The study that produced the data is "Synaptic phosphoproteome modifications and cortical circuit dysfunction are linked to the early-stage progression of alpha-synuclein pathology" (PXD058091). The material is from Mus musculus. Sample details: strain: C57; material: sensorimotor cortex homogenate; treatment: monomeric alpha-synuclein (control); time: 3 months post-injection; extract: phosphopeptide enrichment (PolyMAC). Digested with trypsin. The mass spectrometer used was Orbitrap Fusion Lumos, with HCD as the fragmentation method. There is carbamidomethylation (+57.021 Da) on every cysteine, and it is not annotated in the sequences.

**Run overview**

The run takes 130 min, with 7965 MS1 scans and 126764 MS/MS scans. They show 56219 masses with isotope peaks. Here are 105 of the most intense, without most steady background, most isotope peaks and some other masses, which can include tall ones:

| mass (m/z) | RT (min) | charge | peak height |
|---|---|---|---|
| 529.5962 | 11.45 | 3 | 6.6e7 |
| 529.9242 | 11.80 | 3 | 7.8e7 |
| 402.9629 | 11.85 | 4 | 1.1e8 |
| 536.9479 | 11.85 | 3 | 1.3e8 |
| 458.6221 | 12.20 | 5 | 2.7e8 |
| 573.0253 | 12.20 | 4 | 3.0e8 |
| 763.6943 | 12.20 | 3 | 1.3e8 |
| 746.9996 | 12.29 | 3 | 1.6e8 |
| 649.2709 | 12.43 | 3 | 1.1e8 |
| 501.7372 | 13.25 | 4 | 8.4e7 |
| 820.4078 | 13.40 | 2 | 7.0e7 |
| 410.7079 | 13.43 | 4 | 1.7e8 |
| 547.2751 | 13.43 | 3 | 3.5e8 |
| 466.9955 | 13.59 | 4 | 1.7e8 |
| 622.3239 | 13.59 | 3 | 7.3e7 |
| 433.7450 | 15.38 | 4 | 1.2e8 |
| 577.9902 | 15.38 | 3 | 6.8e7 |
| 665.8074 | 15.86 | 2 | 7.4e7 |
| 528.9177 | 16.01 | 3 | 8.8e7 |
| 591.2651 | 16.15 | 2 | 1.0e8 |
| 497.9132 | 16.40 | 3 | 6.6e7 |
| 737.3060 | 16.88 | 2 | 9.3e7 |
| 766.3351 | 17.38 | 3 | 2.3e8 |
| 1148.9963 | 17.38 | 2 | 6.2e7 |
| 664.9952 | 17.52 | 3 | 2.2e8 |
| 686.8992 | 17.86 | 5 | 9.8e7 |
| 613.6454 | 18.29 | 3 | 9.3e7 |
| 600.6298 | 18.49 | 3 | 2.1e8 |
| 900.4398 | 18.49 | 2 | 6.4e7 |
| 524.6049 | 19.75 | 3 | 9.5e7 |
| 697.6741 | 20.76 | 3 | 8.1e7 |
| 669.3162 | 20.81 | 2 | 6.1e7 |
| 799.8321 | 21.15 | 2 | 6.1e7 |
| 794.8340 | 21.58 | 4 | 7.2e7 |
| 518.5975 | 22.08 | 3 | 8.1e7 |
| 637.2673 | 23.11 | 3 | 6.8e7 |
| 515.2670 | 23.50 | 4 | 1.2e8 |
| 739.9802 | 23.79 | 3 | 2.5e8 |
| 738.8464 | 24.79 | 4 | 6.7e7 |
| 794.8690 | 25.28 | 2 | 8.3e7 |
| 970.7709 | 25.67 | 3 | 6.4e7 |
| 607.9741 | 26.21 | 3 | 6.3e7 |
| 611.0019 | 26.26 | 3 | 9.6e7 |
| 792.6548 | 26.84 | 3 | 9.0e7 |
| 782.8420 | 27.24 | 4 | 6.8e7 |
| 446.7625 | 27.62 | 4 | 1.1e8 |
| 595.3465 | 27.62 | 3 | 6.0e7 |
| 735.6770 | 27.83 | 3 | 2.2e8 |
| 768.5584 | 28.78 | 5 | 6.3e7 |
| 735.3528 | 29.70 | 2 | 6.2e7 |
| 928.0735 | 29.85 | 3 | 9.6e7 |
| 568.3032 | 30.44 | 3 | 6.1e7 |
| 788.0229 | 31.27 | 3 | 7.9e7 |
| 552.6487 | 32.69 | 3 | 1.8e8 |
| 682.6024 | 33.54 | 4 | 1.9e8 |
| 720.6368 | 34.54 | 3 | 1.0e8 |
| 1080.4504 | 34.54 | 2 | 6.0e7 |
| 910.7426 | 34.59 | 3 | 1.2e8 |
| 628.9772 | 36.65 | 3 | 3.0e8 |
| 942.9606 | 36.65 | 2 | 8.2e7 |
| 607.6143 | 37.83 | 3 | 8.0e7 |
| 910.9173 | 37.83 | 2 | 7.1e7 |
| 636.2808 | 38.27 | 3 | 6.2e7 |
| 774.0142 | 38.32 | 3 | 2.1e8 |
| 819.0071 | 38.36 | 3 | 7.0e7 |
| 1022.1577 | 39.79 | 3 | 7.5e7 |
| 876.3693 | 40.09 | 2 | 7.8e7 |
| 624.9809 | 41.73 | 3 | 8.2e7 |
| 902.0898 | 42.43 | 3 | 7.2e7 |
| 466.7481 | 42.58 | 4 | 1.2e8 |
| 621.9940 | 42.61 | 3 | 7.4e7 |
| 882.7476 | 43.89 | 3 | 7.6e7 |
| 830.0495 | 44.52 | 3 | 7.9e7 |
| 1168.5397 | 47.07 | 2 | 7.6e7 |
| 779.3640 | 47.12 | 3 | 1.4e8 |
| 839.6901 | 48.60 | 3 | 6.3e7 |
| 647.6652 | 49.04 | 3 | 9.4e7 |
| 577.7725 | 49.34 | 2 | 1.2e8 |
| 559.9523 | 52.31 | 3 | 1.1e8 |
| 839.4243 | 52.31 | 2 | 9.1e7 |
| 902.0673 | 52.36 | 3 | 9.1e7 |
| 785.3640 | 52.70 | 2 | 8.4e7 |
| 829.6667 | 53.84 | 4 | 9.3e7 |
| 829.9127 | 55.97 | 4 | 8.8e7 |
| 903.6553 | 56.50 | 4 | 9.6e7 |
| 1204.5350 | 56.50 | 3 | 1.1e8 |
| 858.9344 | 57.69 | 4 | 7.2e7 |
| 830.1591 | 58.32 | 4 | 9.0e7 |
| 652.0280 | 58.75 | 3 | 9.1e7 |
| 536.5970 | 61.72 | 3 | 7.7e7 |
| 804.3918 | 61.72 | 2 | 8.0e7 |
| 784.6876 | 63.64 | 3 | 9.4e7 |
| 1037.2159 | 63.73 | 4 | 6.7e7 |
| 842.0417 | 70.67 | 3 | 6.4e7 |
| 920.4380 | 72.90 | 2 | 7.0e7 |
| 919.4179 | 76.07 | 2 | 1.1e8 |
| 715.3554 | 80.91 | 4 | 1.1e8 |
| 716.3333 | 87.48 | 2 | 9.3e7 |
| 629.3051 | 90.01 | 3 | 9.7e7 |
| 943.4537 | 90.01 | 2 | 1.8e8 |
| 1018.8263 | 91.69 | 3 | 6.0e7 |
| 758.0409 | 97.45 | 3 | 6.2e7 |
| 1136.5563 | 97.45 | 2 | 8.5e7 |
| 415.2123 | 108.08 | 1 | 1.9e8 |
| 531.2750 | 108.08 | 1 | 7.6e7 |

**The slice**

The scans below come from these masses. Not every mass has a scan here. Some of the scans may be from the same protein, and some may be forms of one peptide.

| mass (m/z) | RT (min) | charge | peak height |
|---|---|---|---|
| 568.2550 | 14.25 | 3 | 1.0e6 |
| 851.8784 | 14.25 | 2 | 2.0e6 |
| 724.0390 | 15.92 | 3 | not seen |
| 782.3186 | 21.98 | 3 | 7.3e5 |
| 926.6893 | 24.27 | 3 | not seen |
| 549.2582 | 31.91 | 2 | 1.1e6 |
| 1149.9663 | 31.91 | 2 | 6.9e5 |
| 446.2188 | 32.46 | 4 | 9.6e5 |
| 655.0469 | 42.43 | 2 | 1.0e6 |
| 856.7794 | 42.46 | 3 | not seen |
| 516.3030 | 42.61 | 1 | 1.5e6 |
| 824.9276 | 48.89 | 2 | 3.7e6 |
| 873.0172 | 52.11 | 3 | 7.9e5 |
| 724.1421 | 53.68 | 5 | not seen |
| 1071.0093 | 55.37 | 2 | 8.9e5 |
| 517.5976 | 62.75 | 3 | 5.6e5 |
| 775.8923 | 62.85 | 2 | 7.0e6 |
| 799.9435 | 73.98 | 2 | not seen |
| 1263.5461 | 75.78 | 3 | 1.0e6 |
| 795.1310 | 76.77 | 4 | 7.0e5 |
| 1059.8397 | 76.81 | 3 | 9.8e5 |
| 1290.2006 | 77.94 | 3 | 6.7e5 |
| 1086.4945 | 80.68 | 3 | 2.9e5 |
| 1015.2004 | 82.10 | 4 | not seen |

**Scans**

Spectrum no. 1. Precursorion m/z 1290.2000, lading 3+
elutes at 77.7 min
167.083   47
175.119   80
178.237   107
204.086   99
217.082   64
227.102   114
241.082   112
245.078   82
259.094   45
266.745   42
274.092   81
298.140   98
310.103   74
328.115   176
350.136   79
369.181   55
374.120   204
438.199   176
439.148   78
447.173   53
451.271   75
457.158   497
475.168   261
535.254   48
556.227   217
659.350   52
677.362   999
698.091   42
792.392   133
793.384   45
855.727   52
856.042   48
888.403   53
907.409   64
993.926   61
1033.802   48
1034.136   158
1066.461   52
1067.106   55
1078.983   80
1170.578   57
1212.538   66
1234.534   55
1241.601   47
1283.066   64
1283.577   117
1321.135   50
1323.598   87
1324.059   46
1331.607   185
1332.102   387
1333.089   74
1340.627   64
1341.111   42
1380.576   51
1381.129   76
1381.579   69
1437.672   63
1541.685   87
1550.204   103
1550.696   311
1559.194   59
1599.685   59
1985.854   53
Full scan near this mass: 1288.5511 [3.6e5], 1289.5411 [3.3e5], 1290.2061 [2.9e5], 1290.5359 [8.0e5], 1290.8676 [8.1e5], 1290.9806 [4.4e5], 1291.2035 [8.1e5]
Ranked matches:
1. [+42.0106]-SEDTVPEAAS[+79.9663]PPPS[+79.9663]QGQHYFDRFSEDDPEYLR - 75%
2. [+42.0106]-SEDTVPEAAS[+79.9663]PPPSQGQHYFDRFS[+79.9663]EDDPEYLR - 15%
The fragments leave the site open.
Protein: Beta-adducin (Add2, Q9QYB8)
Peak assignments, taking the likeliest candidate: y1 (175.119), int DT (217.082), int PE (227.102), b2-18 (241.082), int ED (245.078), b2 (259.094), int PEA (298.140), int DDP (328.115), b3 (374.120), a4 (447.173), y3 (451.271), b4-18 (457.158), b4 (475.168), b5-18 (556.227), y5-18 (659.350), y5 (677.362), y6 (792.392), y7 (907.409), y17-17^2 (1078.983), y20-98^2 (1234.534), y21-98^2 (1283.066), y21-98^2+i (1283.577), y22-98^2 (1331.607), y22-98^2+i (1332.102), y22^2 (1380.576), y12 (1541.685)

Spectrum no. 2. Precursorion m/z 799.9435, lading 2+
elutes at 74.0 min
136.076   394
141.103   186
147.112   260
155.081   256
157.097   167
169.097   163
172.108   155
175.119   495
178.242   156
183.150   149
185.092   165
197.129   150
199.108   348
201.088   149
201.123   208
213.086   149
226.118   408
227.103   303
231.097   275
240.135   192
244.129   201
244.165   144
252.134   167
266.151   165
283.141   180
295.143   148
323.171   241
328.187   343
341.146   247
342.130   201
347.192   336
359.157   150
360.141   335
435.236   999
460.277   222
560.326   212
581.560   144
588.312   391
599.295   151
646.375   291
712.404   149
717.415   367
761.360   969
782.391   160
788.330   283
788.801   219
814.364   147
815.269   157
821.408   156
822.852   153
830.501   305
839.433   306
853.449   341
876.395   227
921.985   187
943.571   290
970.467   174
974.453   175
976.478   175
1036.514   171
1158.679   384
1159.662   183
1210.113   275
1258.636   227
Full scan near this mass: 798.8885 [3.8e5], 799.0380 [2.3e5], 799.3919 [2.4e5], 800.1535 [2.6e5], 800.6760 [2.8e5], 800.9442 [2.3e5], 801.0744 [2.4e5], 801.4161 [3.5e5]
Ranked matches:
1. SAGPQSQLLASVIAEK - 99%
Protein: Beta-adducin (Add2, Q9QYB8)
Peak assignments: y1 (147.112), b4-18 (295.143), y3 (347.192), y4 (460.277), y6 (646.375), y14-17^2 (712.404), y7 (717.415), y8 (830.501), y9 (943.571), y11 (1158.679)

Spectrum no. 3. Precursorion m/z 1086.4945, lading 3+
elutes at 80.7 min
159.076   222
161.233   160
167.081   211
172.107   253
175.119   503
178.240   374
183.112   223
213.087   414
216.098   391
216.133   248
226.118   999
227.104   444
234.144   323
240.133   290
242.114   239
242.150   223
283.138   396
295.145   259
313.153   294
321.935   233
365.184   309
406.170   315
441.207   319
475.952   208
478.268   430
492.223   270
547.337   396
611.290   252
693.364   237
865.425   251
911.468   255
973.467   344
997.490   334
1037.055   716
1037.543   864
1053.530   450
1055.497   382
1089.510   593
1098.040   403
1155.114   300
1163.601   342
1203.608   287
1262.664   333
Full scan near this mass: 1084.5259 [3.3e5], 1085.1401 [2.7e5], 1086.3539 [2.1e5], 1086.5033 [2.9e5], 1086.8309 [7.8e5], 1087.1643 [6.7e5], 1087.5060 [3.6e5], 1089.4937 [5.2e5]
Ranked matches:
1. SAGPQSQLLASVIAEKS[+79.9663]RS[+79.9663]PS[+79.9663]TESQLMSK - 20%
2. SAGPQSQLLASVIAEKS[+79.9663]RS[+79.9663]PST[+79.9663]ESQLMSK - 15%
3. SAGPQSQLLAS[+79.9663]VIAEKSRS[+79.9663]PS[+79.9663]TESQLMSK - 15%
4. SAGPQSQLLAS[+79.9663]VIAEKSRS[+79.9663]PST[+79.9663]ESQLMSK - 10%
5. none of these - 40%
The fragments leave the site open.
Protein: Beta-adducin (Add2, Q9QYB8), if the peptide is right
Peak assignments, taking the likeliest candidate: b2 (159.076), b3 (216.098), y2-18 (216.133), int AGP (226.118), y2 (234.144), int GPQ (283.138), b4 (313.153), y3 (365.184), b5 (441.207), y4 (478.268), y6 (693.364), y10-98 (1089.510)

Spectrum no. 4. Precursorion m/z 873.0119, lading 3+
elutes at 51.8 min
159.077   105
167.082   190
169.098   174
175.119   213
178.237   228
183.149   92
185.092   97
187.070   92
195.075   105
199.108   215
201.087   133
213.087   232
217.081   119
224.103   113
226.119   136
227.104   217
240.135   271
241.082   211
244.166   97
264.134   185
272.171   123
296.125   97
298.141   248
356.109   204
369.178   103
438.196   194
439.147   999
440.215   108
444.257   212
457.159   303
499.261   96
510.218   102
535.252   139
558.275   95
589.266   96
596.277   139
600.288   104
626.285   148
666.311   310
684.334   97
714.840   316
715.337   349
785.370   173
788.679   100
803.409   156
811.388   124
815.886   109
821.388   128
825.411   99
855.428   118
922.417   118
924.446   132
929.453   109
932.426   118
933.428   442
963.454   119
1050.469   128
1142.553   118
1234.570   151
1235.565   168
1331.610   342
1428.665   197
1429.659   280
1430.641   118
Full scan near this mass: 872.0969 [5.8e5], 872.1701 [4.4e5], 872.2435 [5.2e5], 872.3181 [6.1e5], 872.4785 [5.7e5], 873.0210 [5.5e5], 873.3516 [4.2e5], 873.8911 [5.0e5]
Ranked matches:
1. [+42.0106]-S[+79.9663]EDTVPEAAS[+79.9663]PPPSQGQHYFDR - 85%
2. none of these - 15%
Protein: Beta-adducin (Add2, Q9QYB8)
Peak assignments: y1 (175.119), b2-98 (241.082), int PEA (298.141), b3-98 (356.109), y5^2 (369.178), b4-98 (457.159), y4 (600.288), y11^2 (666.311), y12^2 (714.840), y12^2+i (715.337), y7 (922.417), y17-98^2 (933.428), y8 (1050.469), y10 (1234.570), y10+i (1235.565), y11 (1331.610), y12 (1428.665), y12+i (1429.659)

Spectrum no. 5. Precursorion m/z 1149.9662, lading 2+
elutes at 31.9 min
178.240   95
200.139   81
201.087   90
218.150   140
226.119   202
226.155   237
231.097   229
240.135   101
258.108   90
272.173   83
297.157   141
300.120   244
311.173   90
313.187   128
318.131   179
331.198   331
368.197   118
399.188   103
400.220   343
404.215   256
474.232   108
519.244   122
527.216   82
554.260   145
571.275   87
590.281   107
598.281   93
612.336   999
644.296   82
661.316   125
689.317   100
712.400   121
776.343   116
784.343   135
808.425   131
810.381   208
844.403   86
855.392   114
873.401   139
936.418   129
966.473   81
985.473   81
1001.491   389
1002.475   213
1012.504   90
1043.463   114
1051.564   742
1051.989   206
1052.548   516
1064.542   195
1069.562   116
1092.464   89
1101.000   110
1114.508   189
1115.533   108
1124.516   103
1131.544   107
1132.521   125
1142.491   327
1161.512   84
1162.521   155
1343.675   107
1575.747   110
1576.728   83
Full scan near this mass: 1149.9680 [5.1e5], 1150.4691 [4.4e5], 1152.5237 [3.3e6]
Ranked matches:
1. TESVTSGPLS[+79.9663]PEGS[+79.9663]PSKS[+79.9663]PSK - 65%
2. TESVTS[+79.9663]GPLSPEGS[+79.9663]PSKS[+79.9663]PSK - 10%
3. TESVT[+79.9663]SGPLSPEGS[+79.9663]PSKS[+79.9663]PSK - 5%
4. none of these - 20%
The fragments leave the site open.
Protein: Beta-adducin (Add2, Q9QYB8)
Peak assignments, taking the likeliest candidate: b2 (231.097), b3-18 (300.120), y3-18 (313.187), b3 (318.131), y3 (331.198), b4-18 (399.188), y4-98 (400.220), b7-18 (644.296), y7-98 (712.400), y7 (810.381), y9-98 (936.418), y11-98 (1162.521)

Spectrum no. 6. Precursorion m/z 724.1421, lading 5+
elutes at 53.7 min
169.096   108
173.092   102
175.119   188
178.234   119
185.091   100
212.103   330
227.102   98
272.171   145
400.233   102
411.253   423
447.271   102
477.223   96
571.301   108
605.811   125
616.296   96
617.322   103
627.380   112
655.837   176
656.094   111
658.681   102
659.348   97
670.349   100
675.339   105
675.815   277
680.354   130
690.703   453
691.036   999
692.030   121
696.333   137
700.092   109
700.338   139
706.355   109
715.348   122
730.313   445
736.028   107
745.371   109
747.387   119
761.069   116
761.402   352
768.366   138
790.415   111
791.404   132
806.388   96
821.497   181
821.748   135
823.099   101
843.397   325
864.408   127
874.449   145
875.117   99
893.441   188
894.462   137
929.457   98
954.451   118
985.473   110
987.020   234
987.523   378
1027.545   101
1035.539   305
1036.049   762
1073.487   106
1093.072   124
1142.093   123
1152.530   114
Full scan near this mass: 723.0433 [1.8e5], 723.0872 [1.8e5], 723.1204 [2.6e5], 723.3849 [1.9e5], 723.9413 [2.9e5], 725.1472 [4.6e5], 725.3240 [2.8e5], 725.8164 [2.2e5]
Ranked matches:
1. QNSDPTSEGPGPS[+79.9663]PNPPSWVRPDNEAPPKVPQR via the M+2 peak - 25%
2. QNS[+79.9663]DPTSEGPGPSPNPPSWVRPDNEAPPKVPQR via the M+2 peak - 10%
3. QNSDPTS[+79.9663]EGPGPSPNPPSWVRPDNEAPPKVPQR via the M+2 peak - 10%
4. QNSDPT[+79.9663]SEGPGPSPNPPSWVRPDNEAPPKVPQR via the M+2 peak - 5%
5. none of these - 50%
The fragments leave the site open.
Protein: Misshapen-like kinase 1 (Mink1, Q9JM52), if the peptide is right
Peak assignments, taking the likeliest candidate: y1 (175.119), int GPG (212.103), y3 (400.233), y7^2 (411.253), y11-17^2 (617.322), y18^3 (690.703), y18^3+i (691.036), b7 (730.313), y20^3 (761.069), y20^3+i (761.402), y7 (821.497), y17^2 (987.020), y17^2+i (987.523), y18^2 (1035.539), y18^2+i (1036.049)

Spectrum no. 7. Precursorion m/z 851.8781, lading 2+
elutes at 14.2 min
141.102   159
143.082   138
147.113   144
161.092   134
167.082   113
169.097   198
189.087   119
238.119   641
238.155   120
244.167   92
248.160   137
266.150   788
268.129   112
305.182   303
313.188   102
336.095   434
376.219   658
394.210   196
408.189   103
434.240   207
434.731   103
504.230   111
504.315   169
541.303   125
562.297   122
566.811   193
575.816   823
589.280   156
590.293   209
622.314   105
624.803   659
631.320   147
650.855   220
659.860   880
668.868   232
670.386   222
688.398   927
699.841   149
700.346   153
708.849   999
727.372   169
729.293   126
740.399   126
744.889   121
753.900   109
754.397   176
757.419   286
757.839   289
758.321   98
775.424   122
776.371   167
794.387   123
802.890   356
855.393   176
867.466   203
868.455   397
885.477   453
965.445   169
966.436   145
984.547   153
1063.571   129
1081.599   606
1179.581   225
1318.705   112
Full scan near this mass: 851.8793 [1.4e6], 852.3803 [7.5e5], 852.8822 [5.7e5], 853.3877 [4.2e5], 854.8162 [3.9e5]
Ranked matches:
1. STPAS[+79.9663]PVQS[+79.9663]PSKAGTK - 98%
Protein: Beta-adducin (Add2, Q9QYB8)
Peak assignments: int PA-28 (141.102), y1 (147.113), a2 (161.092), int PA (169.097), b2 (189.087), y2 (248.160), b3-18 (268.129), y3 (305.182), int PSK (313.188), int PAS[+79.9663] (336.095), y4 (376.219), y5 (504.315), y11-98^2 (541.303), y11^2 (590.293), b7-98 (622.314), y12-98^2 (624.803), y7-18 (670.386), y7 (688.398), y14-98^2 (708.849), y8-98 (757.419), y14^2 (757.839), prec-98^2 (802.890), y8 (855.393), y9-98 (885.477), y9-18 (965.445), y9-17 (966.436), y10-98 (984.547), y11-98 (1081.599), y11 (1179.581)

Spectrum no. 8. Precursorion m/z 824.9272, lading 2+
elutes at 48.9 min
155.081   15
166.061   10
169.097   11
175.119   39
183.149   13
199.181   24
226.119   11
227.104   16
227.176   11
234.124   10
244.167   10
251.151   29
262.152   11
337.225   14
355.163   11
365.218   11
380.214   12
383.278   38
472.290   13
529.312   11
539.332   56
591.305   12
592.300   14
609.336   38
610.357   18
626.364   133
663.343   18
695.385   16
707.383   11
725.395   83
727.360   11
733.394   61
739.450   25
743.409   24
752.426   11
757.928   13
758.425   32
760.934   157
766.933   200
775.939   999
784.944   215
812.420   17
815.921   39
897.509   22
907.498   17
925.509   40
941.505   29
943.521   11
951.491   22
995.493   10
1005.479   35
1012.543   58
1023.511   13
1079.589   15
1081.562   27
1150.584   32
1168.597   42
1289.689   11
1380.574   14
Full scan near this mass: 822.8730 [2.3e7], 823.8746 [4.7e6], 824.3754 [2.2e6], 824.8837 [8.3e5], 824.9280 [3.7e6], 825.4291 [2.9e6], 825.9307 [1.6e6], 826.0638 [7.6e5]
Ranked matches:
1. LLRSS[+79.9663]ADSLPGPISR - 80%
2. LLRS[+79.9663]SADSLPGPISR - 20%
The fragments leave the site open.
Protein: Nuclear receptor coactivator 5 (Ncoa5, Q91W39)
Peak assignments, taking the likeliest candidate: int PG (155.081), y1 (175.119), a2 (199.181), b2 (227.176), y2 (262.152), int LPGP (365.218), b3 (383.278), y4 (472.290), y5 (529.312), b5-98 (539.332), y6-17 (609.336), y6 (626.364), b7-98 (725.395), y7 (739.450), prec-98^2 (775.939), prec-18^2 (815.921), b9-98 (925.509), y9 (941.505), b9-18 (1005.479), y10 (1012.543), b11-98 (1079.589), y11-98 (1081.562), y12-98 (1168.597)

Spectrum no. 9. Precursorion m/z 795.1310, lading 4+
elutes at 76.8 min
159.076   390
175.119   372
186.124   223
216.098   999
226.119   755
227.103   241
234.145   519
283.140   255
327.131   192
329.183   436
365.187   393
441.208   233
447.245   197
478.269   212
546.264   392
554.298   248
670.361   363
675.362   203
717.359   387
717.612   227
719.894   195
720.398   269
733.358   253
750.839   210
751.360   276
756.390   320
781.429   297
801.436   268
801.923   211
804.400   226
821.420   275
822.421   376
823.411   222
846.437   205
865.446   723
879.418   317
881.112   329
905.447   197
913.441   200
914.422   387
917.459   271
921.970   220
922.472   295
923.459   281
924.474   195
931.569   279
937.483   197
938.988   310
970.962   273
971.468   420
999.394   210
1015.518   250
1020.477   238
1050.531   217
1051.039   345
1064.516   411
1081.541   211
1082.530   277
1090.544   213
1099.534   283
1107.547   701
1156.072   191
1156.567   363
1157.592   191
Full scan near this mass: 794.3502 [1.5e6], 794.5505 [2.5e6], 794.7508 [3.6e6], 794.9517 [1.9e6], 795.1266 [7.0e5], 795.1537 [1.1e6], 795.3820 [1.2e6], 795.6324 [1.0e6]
Ranked matches:
1. SAGPQSQLLASVIAEKSRS[+79.9663]PSTES[+79.9663]QLMSK - 40%
2. SAGPQSQLLASVIAEKS[+79.9663]RS[+79.9663]PSTESQLMSK - 30%
3. SAGPQSQLLASVIAEKS[+79.9663]RSPSTES[+79.9663]QLMSK - 10%
4. SAGPQSQLLASVIAEKSRSPS[+79.9663]TES[+79.9663]QLMSK - 10%
5. none of these - 10%
The fragments leave the site open.
Protein: Beta-adducin (Add2, Q9QYB8)
Peak assignments, taking the likeliest candidate: b2 (159.076), b3 (216.098), int AGP (226.119), y2 (234.145), int GPQ (283.140), int SQL (329.183), y3 (365.187), b5 (441.208), y4 (478.269), b9-17 (865.446), y8-98 (905.447), y16-98^2 (914.422), y17-98^2 (970.962), y17-98^2+i (971.468), y20-98^2 (1099.534), y21-98^2 (1156.072), y21-98^2+i (1156.567)

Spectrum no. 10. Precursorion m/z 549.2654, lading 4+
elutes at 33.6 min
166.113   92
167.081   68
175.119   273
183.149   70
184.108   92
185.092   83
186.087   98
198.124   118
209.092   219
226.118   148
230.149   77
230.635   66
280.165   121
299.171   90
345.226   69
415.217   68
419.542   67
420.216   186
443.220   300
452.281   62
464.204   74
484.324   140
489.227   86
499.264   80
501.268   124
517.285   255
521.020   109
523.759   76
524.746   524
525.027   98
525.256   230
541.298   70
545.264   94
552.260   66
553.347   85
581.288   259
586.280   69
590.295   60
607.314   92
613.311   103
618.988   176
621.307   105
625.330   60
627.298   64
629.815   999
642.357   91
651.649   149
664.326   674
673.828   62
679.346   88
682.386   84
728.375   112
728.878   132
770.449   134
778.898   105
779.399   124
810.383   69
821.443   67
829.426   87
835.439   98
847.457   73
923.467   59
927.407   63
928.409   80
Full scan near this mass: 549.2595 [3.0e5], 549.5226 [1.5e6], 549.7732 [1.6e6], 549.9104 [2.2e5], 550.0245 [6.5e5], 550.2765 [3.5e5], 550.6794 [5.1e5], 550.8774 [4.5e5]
Ranked matches: unidentified

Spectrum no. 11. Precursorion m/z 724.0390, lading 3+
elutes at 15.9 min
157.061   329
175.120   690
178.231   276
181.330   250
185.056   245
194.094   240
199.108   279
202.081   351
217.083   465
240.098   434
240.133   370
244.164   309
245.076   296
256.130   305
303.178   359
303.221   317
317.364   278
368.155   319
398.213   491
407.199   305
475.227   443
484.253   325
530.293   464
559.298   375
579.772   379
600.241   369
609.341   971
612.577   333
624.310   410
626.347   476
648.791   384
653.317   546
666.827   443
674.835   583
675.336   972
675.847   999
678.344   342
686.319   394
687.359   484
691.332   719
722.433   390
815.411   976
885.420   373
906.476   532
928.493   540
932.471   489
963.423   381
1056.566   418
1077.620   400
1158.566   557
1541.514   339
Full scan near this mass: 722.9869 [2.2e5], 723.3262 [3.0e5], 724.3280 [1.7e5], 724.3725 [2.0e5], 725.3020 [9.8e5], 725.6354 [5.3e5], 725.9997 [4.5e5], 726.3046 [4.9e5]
Ranked matches:
1. SNSEALKQQQQLQQQQQR - 90%
Protein: Misshapen-like kinase 1 (Mink1, Q9JM52)
Peak assignments: y1 (175.120), b2-17 (185.056), b2 (202.081), y2 (303.178), y4 (559.298), b12^2 (678.344), y5 (687.359), y6 (815.411), y7 (928.493), y8 (1056.566)

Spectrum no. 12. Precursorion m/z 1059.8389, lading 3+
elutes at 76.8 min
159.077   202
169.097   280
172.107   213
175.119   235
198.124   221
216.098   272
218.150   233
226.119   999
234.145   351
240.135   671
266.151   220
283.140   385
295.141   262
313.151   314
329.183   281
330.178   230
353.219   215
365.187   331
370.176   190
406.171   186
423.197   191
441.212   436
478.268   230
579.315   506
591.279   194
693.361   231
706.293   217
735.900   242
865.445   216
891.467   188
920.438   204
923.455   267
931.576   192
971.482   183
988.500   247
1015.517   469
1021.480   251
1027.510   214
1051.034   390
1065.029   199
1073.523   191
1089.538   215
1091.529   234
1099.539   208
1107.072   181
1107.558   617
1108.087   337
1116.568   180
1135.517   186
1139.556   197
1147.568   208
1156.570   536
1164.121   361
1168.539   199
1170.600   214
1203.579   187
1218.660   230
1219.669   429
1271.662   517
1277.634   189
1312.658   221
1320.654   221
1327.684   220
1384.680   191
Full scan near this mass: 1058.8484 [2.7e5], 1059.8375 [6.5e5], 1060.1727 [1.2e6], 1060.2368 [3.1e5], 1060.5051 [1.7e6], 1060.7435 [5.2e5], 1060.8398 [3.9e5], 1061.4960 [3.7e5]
Ranked matches:
1. SAGPQSQLLASVIAEKSRS[+79.9663]PS[+79.9663]TESQLMSK - 40%
2. SAGPQSQLLASVIAEKS[+79.9663]RS[+79.9663]PSTESQLMSK - 15%
3. SAGPQSQLLASVIAEKS[+79.9663]RSPS[+79.9663]TESQLMSK - 10%
4. SAGPQSQLLAS[+79.9663]VIAEKSRS[+79.9663]PSTESQLMSK - 5%
5. none of these - 30%
The fragments leave the site open.
Protein: Beta-adducin (Add2, Q9QYB8), if the peptide is right
Peak assignments, taking the likeliest candidate: b2 (159.077), b3 (216.098), int AGP (226.119), y2 (234.145), int GPQ (283.140), b4-18 (295.141), b4 (313.151), int SQL (329.183), y3 (365.187), int GPQS (370.176), b5-18 (423.197), b5 (441.212), y4 (478.268), y6 (693.361), b9-17 (865.445), y8 (923.455), y10-98 (1089.538), y20-98^2 (1099.539)

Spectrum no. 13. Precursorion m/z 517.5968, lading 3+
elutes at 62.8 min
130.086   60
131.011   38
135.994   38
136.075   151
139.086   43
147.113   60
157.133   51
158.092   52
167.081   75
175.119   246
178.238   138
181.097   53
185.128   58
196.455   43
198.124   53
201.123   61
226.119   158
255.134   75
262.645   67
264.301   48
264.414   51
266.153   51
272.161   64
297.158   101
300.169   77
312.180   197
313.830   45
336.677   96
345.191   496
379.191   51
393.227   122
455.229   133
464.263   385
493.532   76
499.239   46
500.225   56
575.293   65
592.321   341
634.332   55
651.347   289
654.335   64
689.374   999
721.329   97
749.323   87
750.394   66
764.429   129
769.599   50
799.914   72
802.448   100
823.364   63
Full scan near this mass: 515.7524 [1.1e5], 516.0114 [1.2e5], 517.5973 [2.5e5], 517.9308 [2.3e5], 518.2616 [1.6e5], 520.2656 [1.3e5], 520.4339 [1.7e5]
Ranked matches:
1. LASNS[+79.9663]PVLPQAFAR - 95%
2. LAS[+79.9663]NSPVLPQAFAR - 5%
The fragments leave the site open.
Protein: 26S proteasome non-ATPase regulatory subunit 9 (Psmd9, Q9CR00)
Peak assignments, taking the likeliest candidate: a2 (157.133), y1-17 (158.092), y1 (175.119), b2 (185.128), int PQ-28 (198.124), int PQ (226.119), b3 (272.161), int PQA (297.158), y6-17^2 (336.677), y6^2 (345.191), y3 (393.227), b5-98 (455.229), y4 (464.263), y5-17 (575.293), y5 (592.321), b7-98 (651.347), y6 (689.374), a7 (721.329), b7 (749.323), b8-98 (764.429)

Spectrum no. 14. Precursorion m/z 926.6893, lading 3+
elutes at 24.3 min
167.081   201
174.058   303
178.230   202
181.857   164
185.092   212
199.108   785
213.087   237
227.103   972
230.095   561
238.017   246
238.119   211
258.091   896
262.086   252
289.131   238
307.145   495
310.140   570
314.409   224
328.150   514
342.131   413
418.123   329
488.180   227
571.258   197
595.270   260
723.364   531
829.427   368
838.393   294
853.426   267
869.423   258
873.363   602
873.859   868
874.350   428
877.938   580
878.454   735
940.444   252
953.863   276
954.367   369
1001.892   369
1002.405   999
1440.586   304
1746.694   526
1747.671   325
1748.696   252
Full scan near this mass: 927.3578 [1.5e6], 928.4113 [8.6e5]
Ranked matches:
1. [+42.0106]-MDPETCPCPTGGSCTCSDKCKCK - 90%
Protein: Metallothionein-3 (Mt3, P28184)
Peak assignments: b1 (174.058), y2-18 (289.131), y2 (307.145), y4 (595.270), y5 (723.364), y6 (838.393), y15^2 (873.363), y15^2+i (873.859), y17^2 (1001.892)

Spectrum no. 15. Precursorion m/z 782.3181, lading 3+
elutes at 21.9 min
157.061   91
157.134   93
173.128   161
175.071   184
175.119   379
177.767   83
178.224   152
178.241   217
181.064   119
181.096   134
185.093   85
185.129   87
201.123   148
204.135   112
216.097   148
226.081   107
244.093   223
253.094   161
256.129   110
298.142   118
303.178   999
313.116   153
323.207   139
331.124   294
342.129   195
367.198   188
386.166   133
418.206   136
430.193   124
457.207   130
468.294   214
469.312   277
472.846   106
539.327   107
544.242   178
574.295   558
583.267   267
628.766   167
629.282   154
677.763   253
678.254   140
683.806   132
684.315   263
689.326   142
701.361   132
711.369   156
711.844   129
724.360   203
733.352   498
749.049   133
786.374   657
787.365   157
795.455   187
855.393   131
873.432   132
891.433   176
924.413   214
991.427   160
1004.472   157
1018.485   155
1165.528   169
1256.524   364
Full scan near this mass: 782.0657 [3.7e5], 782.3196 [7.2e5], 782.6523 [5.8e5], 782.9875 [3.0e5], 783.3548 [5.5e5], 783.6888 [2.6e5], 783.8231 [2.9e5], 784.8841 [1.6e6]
Ranked matches:
1. SSSSVSPSSNAPGSCS[+79.9663]PDGVDQR - 85%
2. none of these - 15%
Protein: Tyrosine-protein phosphatase non-receptor type 3 (Ptpn3, A2ALK8)
Peak assignments: b2-18 (157.061), b2 (175.071), y1 (175.119), b3-18 (244.093), y2 (303.178), b4-18 (331.124), int PSSN (386.166), y3 (418.206), b5-18 (430.193), int PSSNA (457.207), y5 (574.295), y12-98^2 (628.766), y12^2 (677.763), y6 (689.326), y7 (786.374), y8-98 (855.393), b11 (991.427), y12-98 (1256.524)

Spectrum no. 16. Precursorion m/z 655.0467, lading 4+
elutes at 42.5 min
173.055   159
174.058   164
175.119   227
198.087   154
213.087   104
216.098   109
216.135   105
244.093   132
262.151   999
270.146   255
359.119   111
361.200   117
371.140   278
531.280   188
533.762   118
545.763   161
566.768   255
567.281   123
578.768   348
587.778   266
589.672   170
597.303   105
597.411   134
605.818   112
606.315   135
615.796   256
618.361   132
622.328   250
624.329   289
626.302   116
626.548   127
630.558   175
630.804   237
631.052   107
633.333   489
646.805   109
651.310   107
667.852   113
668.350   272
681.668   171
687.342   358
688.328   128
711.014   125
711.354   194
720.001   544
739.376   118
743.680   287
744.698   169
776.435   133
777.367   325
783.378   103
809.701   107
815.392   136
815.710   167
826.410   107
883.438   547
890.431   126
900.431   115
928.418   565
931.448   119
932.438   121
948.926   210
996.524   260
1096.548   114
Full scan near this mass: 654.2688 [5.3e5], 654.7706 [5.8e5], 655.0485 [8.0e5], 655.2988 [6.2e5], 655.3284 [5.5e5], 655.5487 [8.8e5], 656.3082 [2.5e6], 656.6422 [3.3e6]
Ranked matches:
1. [+42.0106]-MNTAPSRPS[+79.9663]PTRRDPYSFGDSR - 55%
2. [+42.0106]-MNTAPS[+79.9663]RPSPTRRDPYSFGDSR - 15%
3. [+42.0106]-MNT[+79.9663]APSRPSPTRRDPYSFGDSR - 15%
4. none of these - 15%
The fragments leave the site open.
Protein: Nuclear receptor coactivator 5 (Ncoa5, Q91W39)
Peak assignments, taking the likeliest candidate: b1 (174.058), y1 (175.119), y2 (262.151), int TAP (270.146), b3-18 (371.140), prec-98^4 (630.558), prec-98^4+i (630.804), prec-98^4+2i (631.052), y18^3 (720.001), y19^3 (743.680), y8 (928.418)

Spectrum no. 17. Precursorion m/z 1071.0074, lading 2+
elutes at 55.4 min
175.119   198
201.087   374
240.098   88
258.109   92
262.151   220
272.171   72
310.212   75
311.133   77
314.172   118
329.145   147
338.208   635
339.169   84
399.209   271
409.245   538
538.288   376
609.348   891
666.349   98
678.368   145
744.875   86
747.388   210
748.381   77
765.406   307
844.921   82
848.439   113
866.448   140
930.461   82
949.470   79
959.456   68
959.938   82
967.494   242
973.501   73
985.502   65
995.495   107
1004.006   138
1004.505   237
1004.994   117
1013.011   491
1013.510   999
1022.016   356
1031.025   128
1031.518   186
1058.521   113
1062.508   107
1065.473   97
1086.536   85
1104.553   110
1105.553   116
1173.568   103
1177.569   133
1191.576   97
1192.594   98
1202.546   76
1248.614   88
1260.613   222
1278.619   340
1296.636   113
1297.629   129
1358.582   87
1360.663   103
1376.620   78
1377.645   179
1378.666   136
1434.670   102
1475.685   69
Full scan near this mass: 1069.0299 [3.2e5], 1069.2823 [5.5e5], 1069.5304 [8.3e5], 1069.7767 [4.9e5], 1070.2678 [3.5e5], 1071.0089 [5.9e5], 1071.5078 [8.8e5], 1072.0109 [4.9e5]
Ranked matches:
1. [-17.0265]-QLLAEQVSSHTTSS[+79.9663]PLHSR - 95%
Protein: Syntaxin-16 (Stx16, Q8BVI5)
Peak assignments: y1 (175.119), int AE (201.087), int EQ-18 (240.098), int EQ (258.109), y2 (262.151), a3 (310.212), int AEQ-18 (311.133), int LAE (314.172), int AEQ (329.145), b3 (338.208), y3 (399.209), b4 (409.245), b5 (538.288), y5 (609.348), b6 (666.349), y6-98 (678.368), b7-17 (748.381), b7 (765.406), y8-98 (866.448), y9-98 (967.494), prec-98^2 (1022.016), b10-18 (1058.521), prec-17^2 (1062.508), y9 (1065.473), y10-98 (1104.553), y10-98+i (1105.553), b11 (1177.569), y11-98 (1191.576), y10 (1202.546), b12-18 (1260.613), b12 (1278.619), y12-18 (1358.582), b14-98 (1434.670), y13 (1475.685)

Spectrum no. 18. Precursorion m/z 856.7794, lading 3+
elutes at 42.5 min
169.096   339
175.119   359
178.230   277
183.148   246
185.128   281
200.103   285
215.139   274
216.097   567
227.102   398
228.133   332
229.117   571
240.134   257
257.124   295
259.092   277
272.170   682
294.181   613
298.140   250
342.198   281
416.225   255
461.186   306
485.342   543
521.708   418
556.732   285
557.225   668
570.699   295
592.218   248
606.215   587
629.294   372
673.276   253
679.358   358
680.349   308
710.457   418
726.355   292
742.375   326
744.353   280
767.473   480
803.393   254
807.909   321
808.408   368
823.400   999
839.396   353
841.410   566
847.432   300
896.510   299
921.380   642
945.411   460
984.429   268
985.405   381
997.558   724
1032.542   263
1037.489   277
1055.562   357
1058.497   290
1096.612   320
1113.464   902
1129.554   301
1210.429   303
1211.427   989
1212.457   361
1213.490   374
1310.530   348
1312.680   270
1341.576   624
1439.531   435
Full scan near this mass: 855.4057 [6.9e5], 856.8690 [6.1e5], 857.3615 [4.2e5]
Ranked matches:
1. S[+79.9663]PRPTSAPAIAQSQVTEGPGAPIKK - 70%
2. SPRPTS[+79.9663]APAIAQSQVTEGPGAPIKK - 15%
3. SPRPT[+79.9663]SAPAIAQSQVTEGPGAPIKK - 5%
The fragments leave the site open.
Protein: Protein 4.1 (Epb41, P48193)
Peak assignments, taking the likeliest candidate: y4 (485.342), b12^2 (629.294), b7-98 (679.358), y7 (710.457), y8 (767.473), b9-98 (847.432), y9 (896.510), b9 (945.411), y10 (997.558), b10 (1058.497), y11 (1096.612), b11 (1129.554)

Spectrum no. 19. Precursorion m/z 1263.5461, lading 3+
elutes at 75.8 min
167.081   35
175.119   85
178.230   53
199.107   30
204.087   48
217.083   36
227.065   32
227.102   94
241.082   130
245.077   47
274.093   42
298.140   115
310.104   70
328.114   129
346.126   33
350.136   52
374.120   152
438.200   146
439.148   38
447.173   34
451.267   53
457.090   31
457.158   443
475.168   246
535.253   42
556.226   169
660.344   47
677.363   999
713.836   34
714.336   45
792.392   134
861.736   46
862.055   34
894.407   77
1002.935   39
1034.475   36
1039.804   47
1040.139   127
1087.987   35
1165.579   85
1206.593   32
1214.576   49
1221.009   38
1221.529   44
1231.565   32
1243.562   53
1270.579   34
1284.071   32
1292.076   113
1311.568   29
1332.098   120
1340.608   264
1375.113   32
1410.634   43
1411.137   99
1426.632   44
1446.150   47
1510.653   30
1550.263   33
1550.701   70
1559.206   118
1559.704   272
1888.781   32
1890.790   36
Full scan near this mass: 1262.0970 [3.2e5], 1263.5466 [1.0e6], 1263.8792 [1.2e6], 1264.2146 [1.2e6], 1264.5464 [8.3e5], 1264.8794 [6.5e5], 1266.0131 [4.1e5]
Ranked matches:
1. [+42.0106]-SEDTVPEAAS[+79.9663]PPPSQGQHYFDRFSEDDPEYLR - 99%
Protein: Beta-adducin (Add2, Q9QYB8)
Peak assignments: y1 (175.119), int PE-28 (199.107), int DT (217.083), int ED-18 (227.065), int PE (227.102), b2-18 (241.082), int ED (245.077), int PEA (298.140), int DDP (328.114), a3 (346.126), b3 (374.120), a4 (447.173), y3 (451.267), b4-18 (457.158), b4 (475.168), b5-18 (556.226), y5-17 (660.344), y5 (677.363), y11^2 (713.836), y11^2+i (714.336), y6 (792.392), y20^2 (1243.562), y21^2 (1292.076), y22-17^2 (1332.098), y22^2 (1340.608), y23-98^2 (1375.113), y24-98^2 (1410.634), y24-98^2+i (1411.137), y25-98^2 (1446.150), y27-98^2 (1559.206), y27-98^2+i (1559.704)

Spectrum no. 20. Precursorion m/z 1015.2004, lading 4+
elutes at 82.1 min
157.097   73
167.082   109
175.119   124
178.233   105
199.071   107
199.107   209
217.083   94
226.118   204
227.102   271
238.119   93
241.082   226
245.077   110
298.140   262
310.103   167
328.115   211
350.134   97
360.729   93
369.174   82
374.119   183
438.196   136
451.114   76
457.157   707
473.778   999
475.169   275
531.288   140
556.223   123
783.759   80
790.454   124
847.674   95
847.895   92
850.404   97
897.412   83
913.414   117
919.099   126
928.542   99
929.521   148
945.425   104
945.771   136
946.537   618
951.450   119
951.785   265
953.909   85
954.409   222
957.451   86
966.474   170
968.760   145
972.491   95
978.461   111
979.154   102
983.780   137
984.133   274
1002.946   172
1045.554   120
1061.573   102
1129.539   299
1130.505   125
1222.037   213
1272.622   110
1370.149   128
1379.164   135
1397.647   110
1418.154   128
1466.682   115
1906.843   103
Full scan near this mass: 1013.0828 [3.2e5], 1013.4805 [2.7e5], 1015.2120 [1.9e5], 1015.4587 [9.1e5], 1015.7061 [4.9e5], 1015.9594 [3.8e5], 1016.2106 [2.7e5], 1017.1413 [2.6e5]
Against scan 19, this peptide measures about 269.16 Da heavier. The peaks in common include scan 19's b3, b4 and y1. Moved by the same mass: scan 19's y5 to 946.537 (y7 here).
Ranked matches:
1. [+42.0106]-SEDTVPEAAS[+79.9663]PPPSQGQHYFDRFSEDDPEYLRLR - 55%
2. [+42.0106]-SEDTVPEAASPPPS[+79.9663]QGQHYFDRFSEDDPEYLRLR - 30%
3. none of these - 15%
The fragments leave the site open.
Protein: Beta-adducin (Add2, Q9QYB8)
Peak assignments, taking the likeliest candidate: y1 (175.119), int DT-18 (199.071), int PE-28 (199.107), int DT (217.083), int PE (227.102), b2-18 (241.082), int ED (245.077), int PEA (298.140), int DDP (328.115), y5^2 (360.729), int PEAA (369.174), b3 (374.119), b4-18 (457.157), y7^2 (473.778), b4 (475.169), y8^2 (531.288), b5-18 (556.223), y22^3 (919.099), y7-18 (928.542), y7-17 (929.521), y7 (946.537), y23^3 (951.450), y23^3+i (951.785), y8 (1061.573), y17^2 (1129.539), y23-17^2 (1418.154), y24-17^2 (1466.682)

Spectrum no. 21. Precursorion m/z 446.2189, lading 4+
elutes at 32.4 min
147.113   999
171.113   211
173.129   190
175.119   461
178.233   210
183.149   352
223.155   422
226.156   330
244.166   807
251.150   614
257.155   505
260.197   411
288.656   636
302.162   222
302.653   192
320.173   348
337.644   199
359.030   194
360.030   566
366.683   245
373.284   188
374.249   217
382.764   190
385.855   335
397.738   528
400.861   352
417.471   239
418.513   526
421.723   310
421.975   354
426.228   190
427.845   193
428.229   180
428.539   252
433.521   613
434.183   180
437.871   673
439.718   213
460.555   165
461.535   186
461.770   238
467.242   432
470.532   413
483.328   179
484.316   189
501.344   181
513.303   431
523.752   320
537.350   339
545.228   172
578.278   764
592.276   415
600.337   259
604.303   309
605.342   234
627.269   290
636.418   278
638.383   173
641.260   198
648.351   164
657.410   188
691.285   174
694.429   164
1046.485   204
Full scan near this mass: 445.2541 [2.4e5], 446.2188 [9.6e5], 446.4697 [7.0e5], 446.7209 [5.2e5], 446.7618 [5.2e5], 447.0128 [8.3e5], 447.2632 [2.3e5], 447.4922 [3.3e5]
Ranked matches:
1. HIS[+79.9663]FHQEQGHQLLK - 99%
Protein: Thiopurine S-methyltransferase (Tpmt, O55060)
Peak assignments: y1 (147.113), a2 (223.155), b2 (251.150), y2 (260.197), b5-98^2 (302.653), b3-98 (320.173), b6-98^2 (366.683), y3 (373.284), prec-98^4 (421.723), prec-98^4+i (421.975), b10^3 (427.845), b4-98 (467.242), b11^3 (470.532), y4-18 (483.328), y4-17 (484.316), y4 (501.344), b9-98^2 (523.752), b10-98^2 (592.276), b5-98 (604.303), b10^2 (641.260), b9-98 (1046.485)

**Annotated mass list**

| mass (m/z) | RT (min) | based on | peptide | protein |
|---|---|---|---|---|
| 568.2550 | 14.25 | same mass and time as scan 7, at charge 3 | STPAS[+79.9663]PVQS[+79.9663]PSKAGTK | Add2 |
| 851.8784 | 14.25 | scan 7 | STPAS[+79.9663]PVQS[+79.9663]PSKAGTK | Add2 |
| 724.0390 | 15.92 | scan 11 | SNSEALKQQQQLQQQQQR | Mink1 |
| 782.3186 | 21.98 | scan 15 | SSSSVSPSSNAPGSCS[+79.9663]PDGVDQR | Ptpn3 |
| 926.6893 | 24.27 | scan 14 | [+42.0106]-MDPETCPCPTGGSCTCSDKCKCK | Mt3 |
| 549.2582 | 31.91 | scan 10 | unknown | - |
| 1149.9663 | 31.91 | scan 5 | TESVTSGPLS[+79.9663]PEGS[+79.9663]PSKS[+79.9663]PSK (site uncertain) | Add2 |
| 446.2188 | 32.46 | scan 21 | HIS[+79.9663]FHQEQGHQLLK | Tpmt |
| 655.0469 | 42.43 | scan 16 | [+42.0106]-MNTAPSRPS[+79.9663]PTRRDPYSFGDSR (site uncertain) | Ncoa5 |
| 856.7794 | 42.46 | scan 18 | S[+79.9663]PRPTSAPAIAQSQVTEGPGAPIKK (site uncertain) | Epb41 |
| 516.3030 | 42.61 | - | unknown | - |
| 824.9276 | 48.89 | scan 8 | LLRSS[+79.9663]ADSLPGPISR (site uncertain) | Ncoa5 |
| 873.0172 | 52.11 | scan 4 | [+42.0106]-S[+79.9663]EDTVPEAAS[+79.9663]PPPSQGQHYFDR | Add2 |
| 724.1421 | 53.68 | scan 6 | QNSDPTSEGPGPS[+79.9663]PNPPSWVRPDNEAPPKVPQR via the M+2 peak (only a guess) | Mink1, if the peptide is right |
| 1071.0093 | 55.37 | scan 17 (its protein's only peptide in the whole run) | [-17.0265]-QLLAEQVSSHTTSS[+79.9663]PLHSR | Stx16 (rests on one peptide) |
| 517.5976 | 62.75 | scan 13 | LASNS[+79.9663]PVLPQAFAR (site uncertain) | Psmd9 |
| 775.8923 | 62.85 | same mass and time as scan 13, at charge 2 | LASNS[+79.9663]PVLPQAFAR (site uncertain) | Psmd9 |
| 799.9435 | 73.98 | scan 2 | SAGPQSQLLASVIAEK | Add2 |
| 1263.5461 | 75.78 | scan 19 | [+42.0106]-SEDTVPEAAS[+79.9663]PPPSQGQHYFDRFSEDDPEYLR | Add2 |
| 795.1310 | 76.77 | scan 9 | SAGPQSQLLASVIAEKSRS[+79.9663]PSTES[+79.9663]QLMSK (site uncertain) | Add2 |
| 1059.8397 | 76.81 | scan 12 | SAGPQSQLLASVIAEKSRS[+79.9663]PS[+79.9663]TESQLMSK (only a guess) | Add2, if the peptide is right |
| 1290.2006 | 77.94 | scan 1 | [+42.0106]-SEDTVPEAAS[+79.9663]PPPS[+79.9663]QGQHYFDRFSEDDPEYLR (site uncertain) | Add2 |
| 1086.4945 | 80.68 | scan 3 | SAGPQSQLLASVIAEKS[+79.9663]RS[+79.9663]PS[+79.9663]TESQLMSK (only a guess) | Add2, if the peptide is right |
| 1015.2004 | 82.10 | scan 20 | [+42.0106]-SEDTVPEAAS[+79.9663]PPPSQGQHYFDRFSEDDPEYLRLR (site uncertain) | Add2 |

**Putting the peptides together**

- Scans 1, 2, 4, 5, 7, 9, 19 and 20: 7 peptides of Beta-adducin (Add2, Q9QYB8). These scans cover residues 2-35, 512-540, 598-613 and 683-703 of its 725 residues. Scans 3 and 12 may belong here too.
- Scans 8 and 16: 2 peptides of Nuclear receptor coactivator 5 (Ncoa5, Q91W39). These scans cover residues 1-22 and 374-388 of its 579 residues.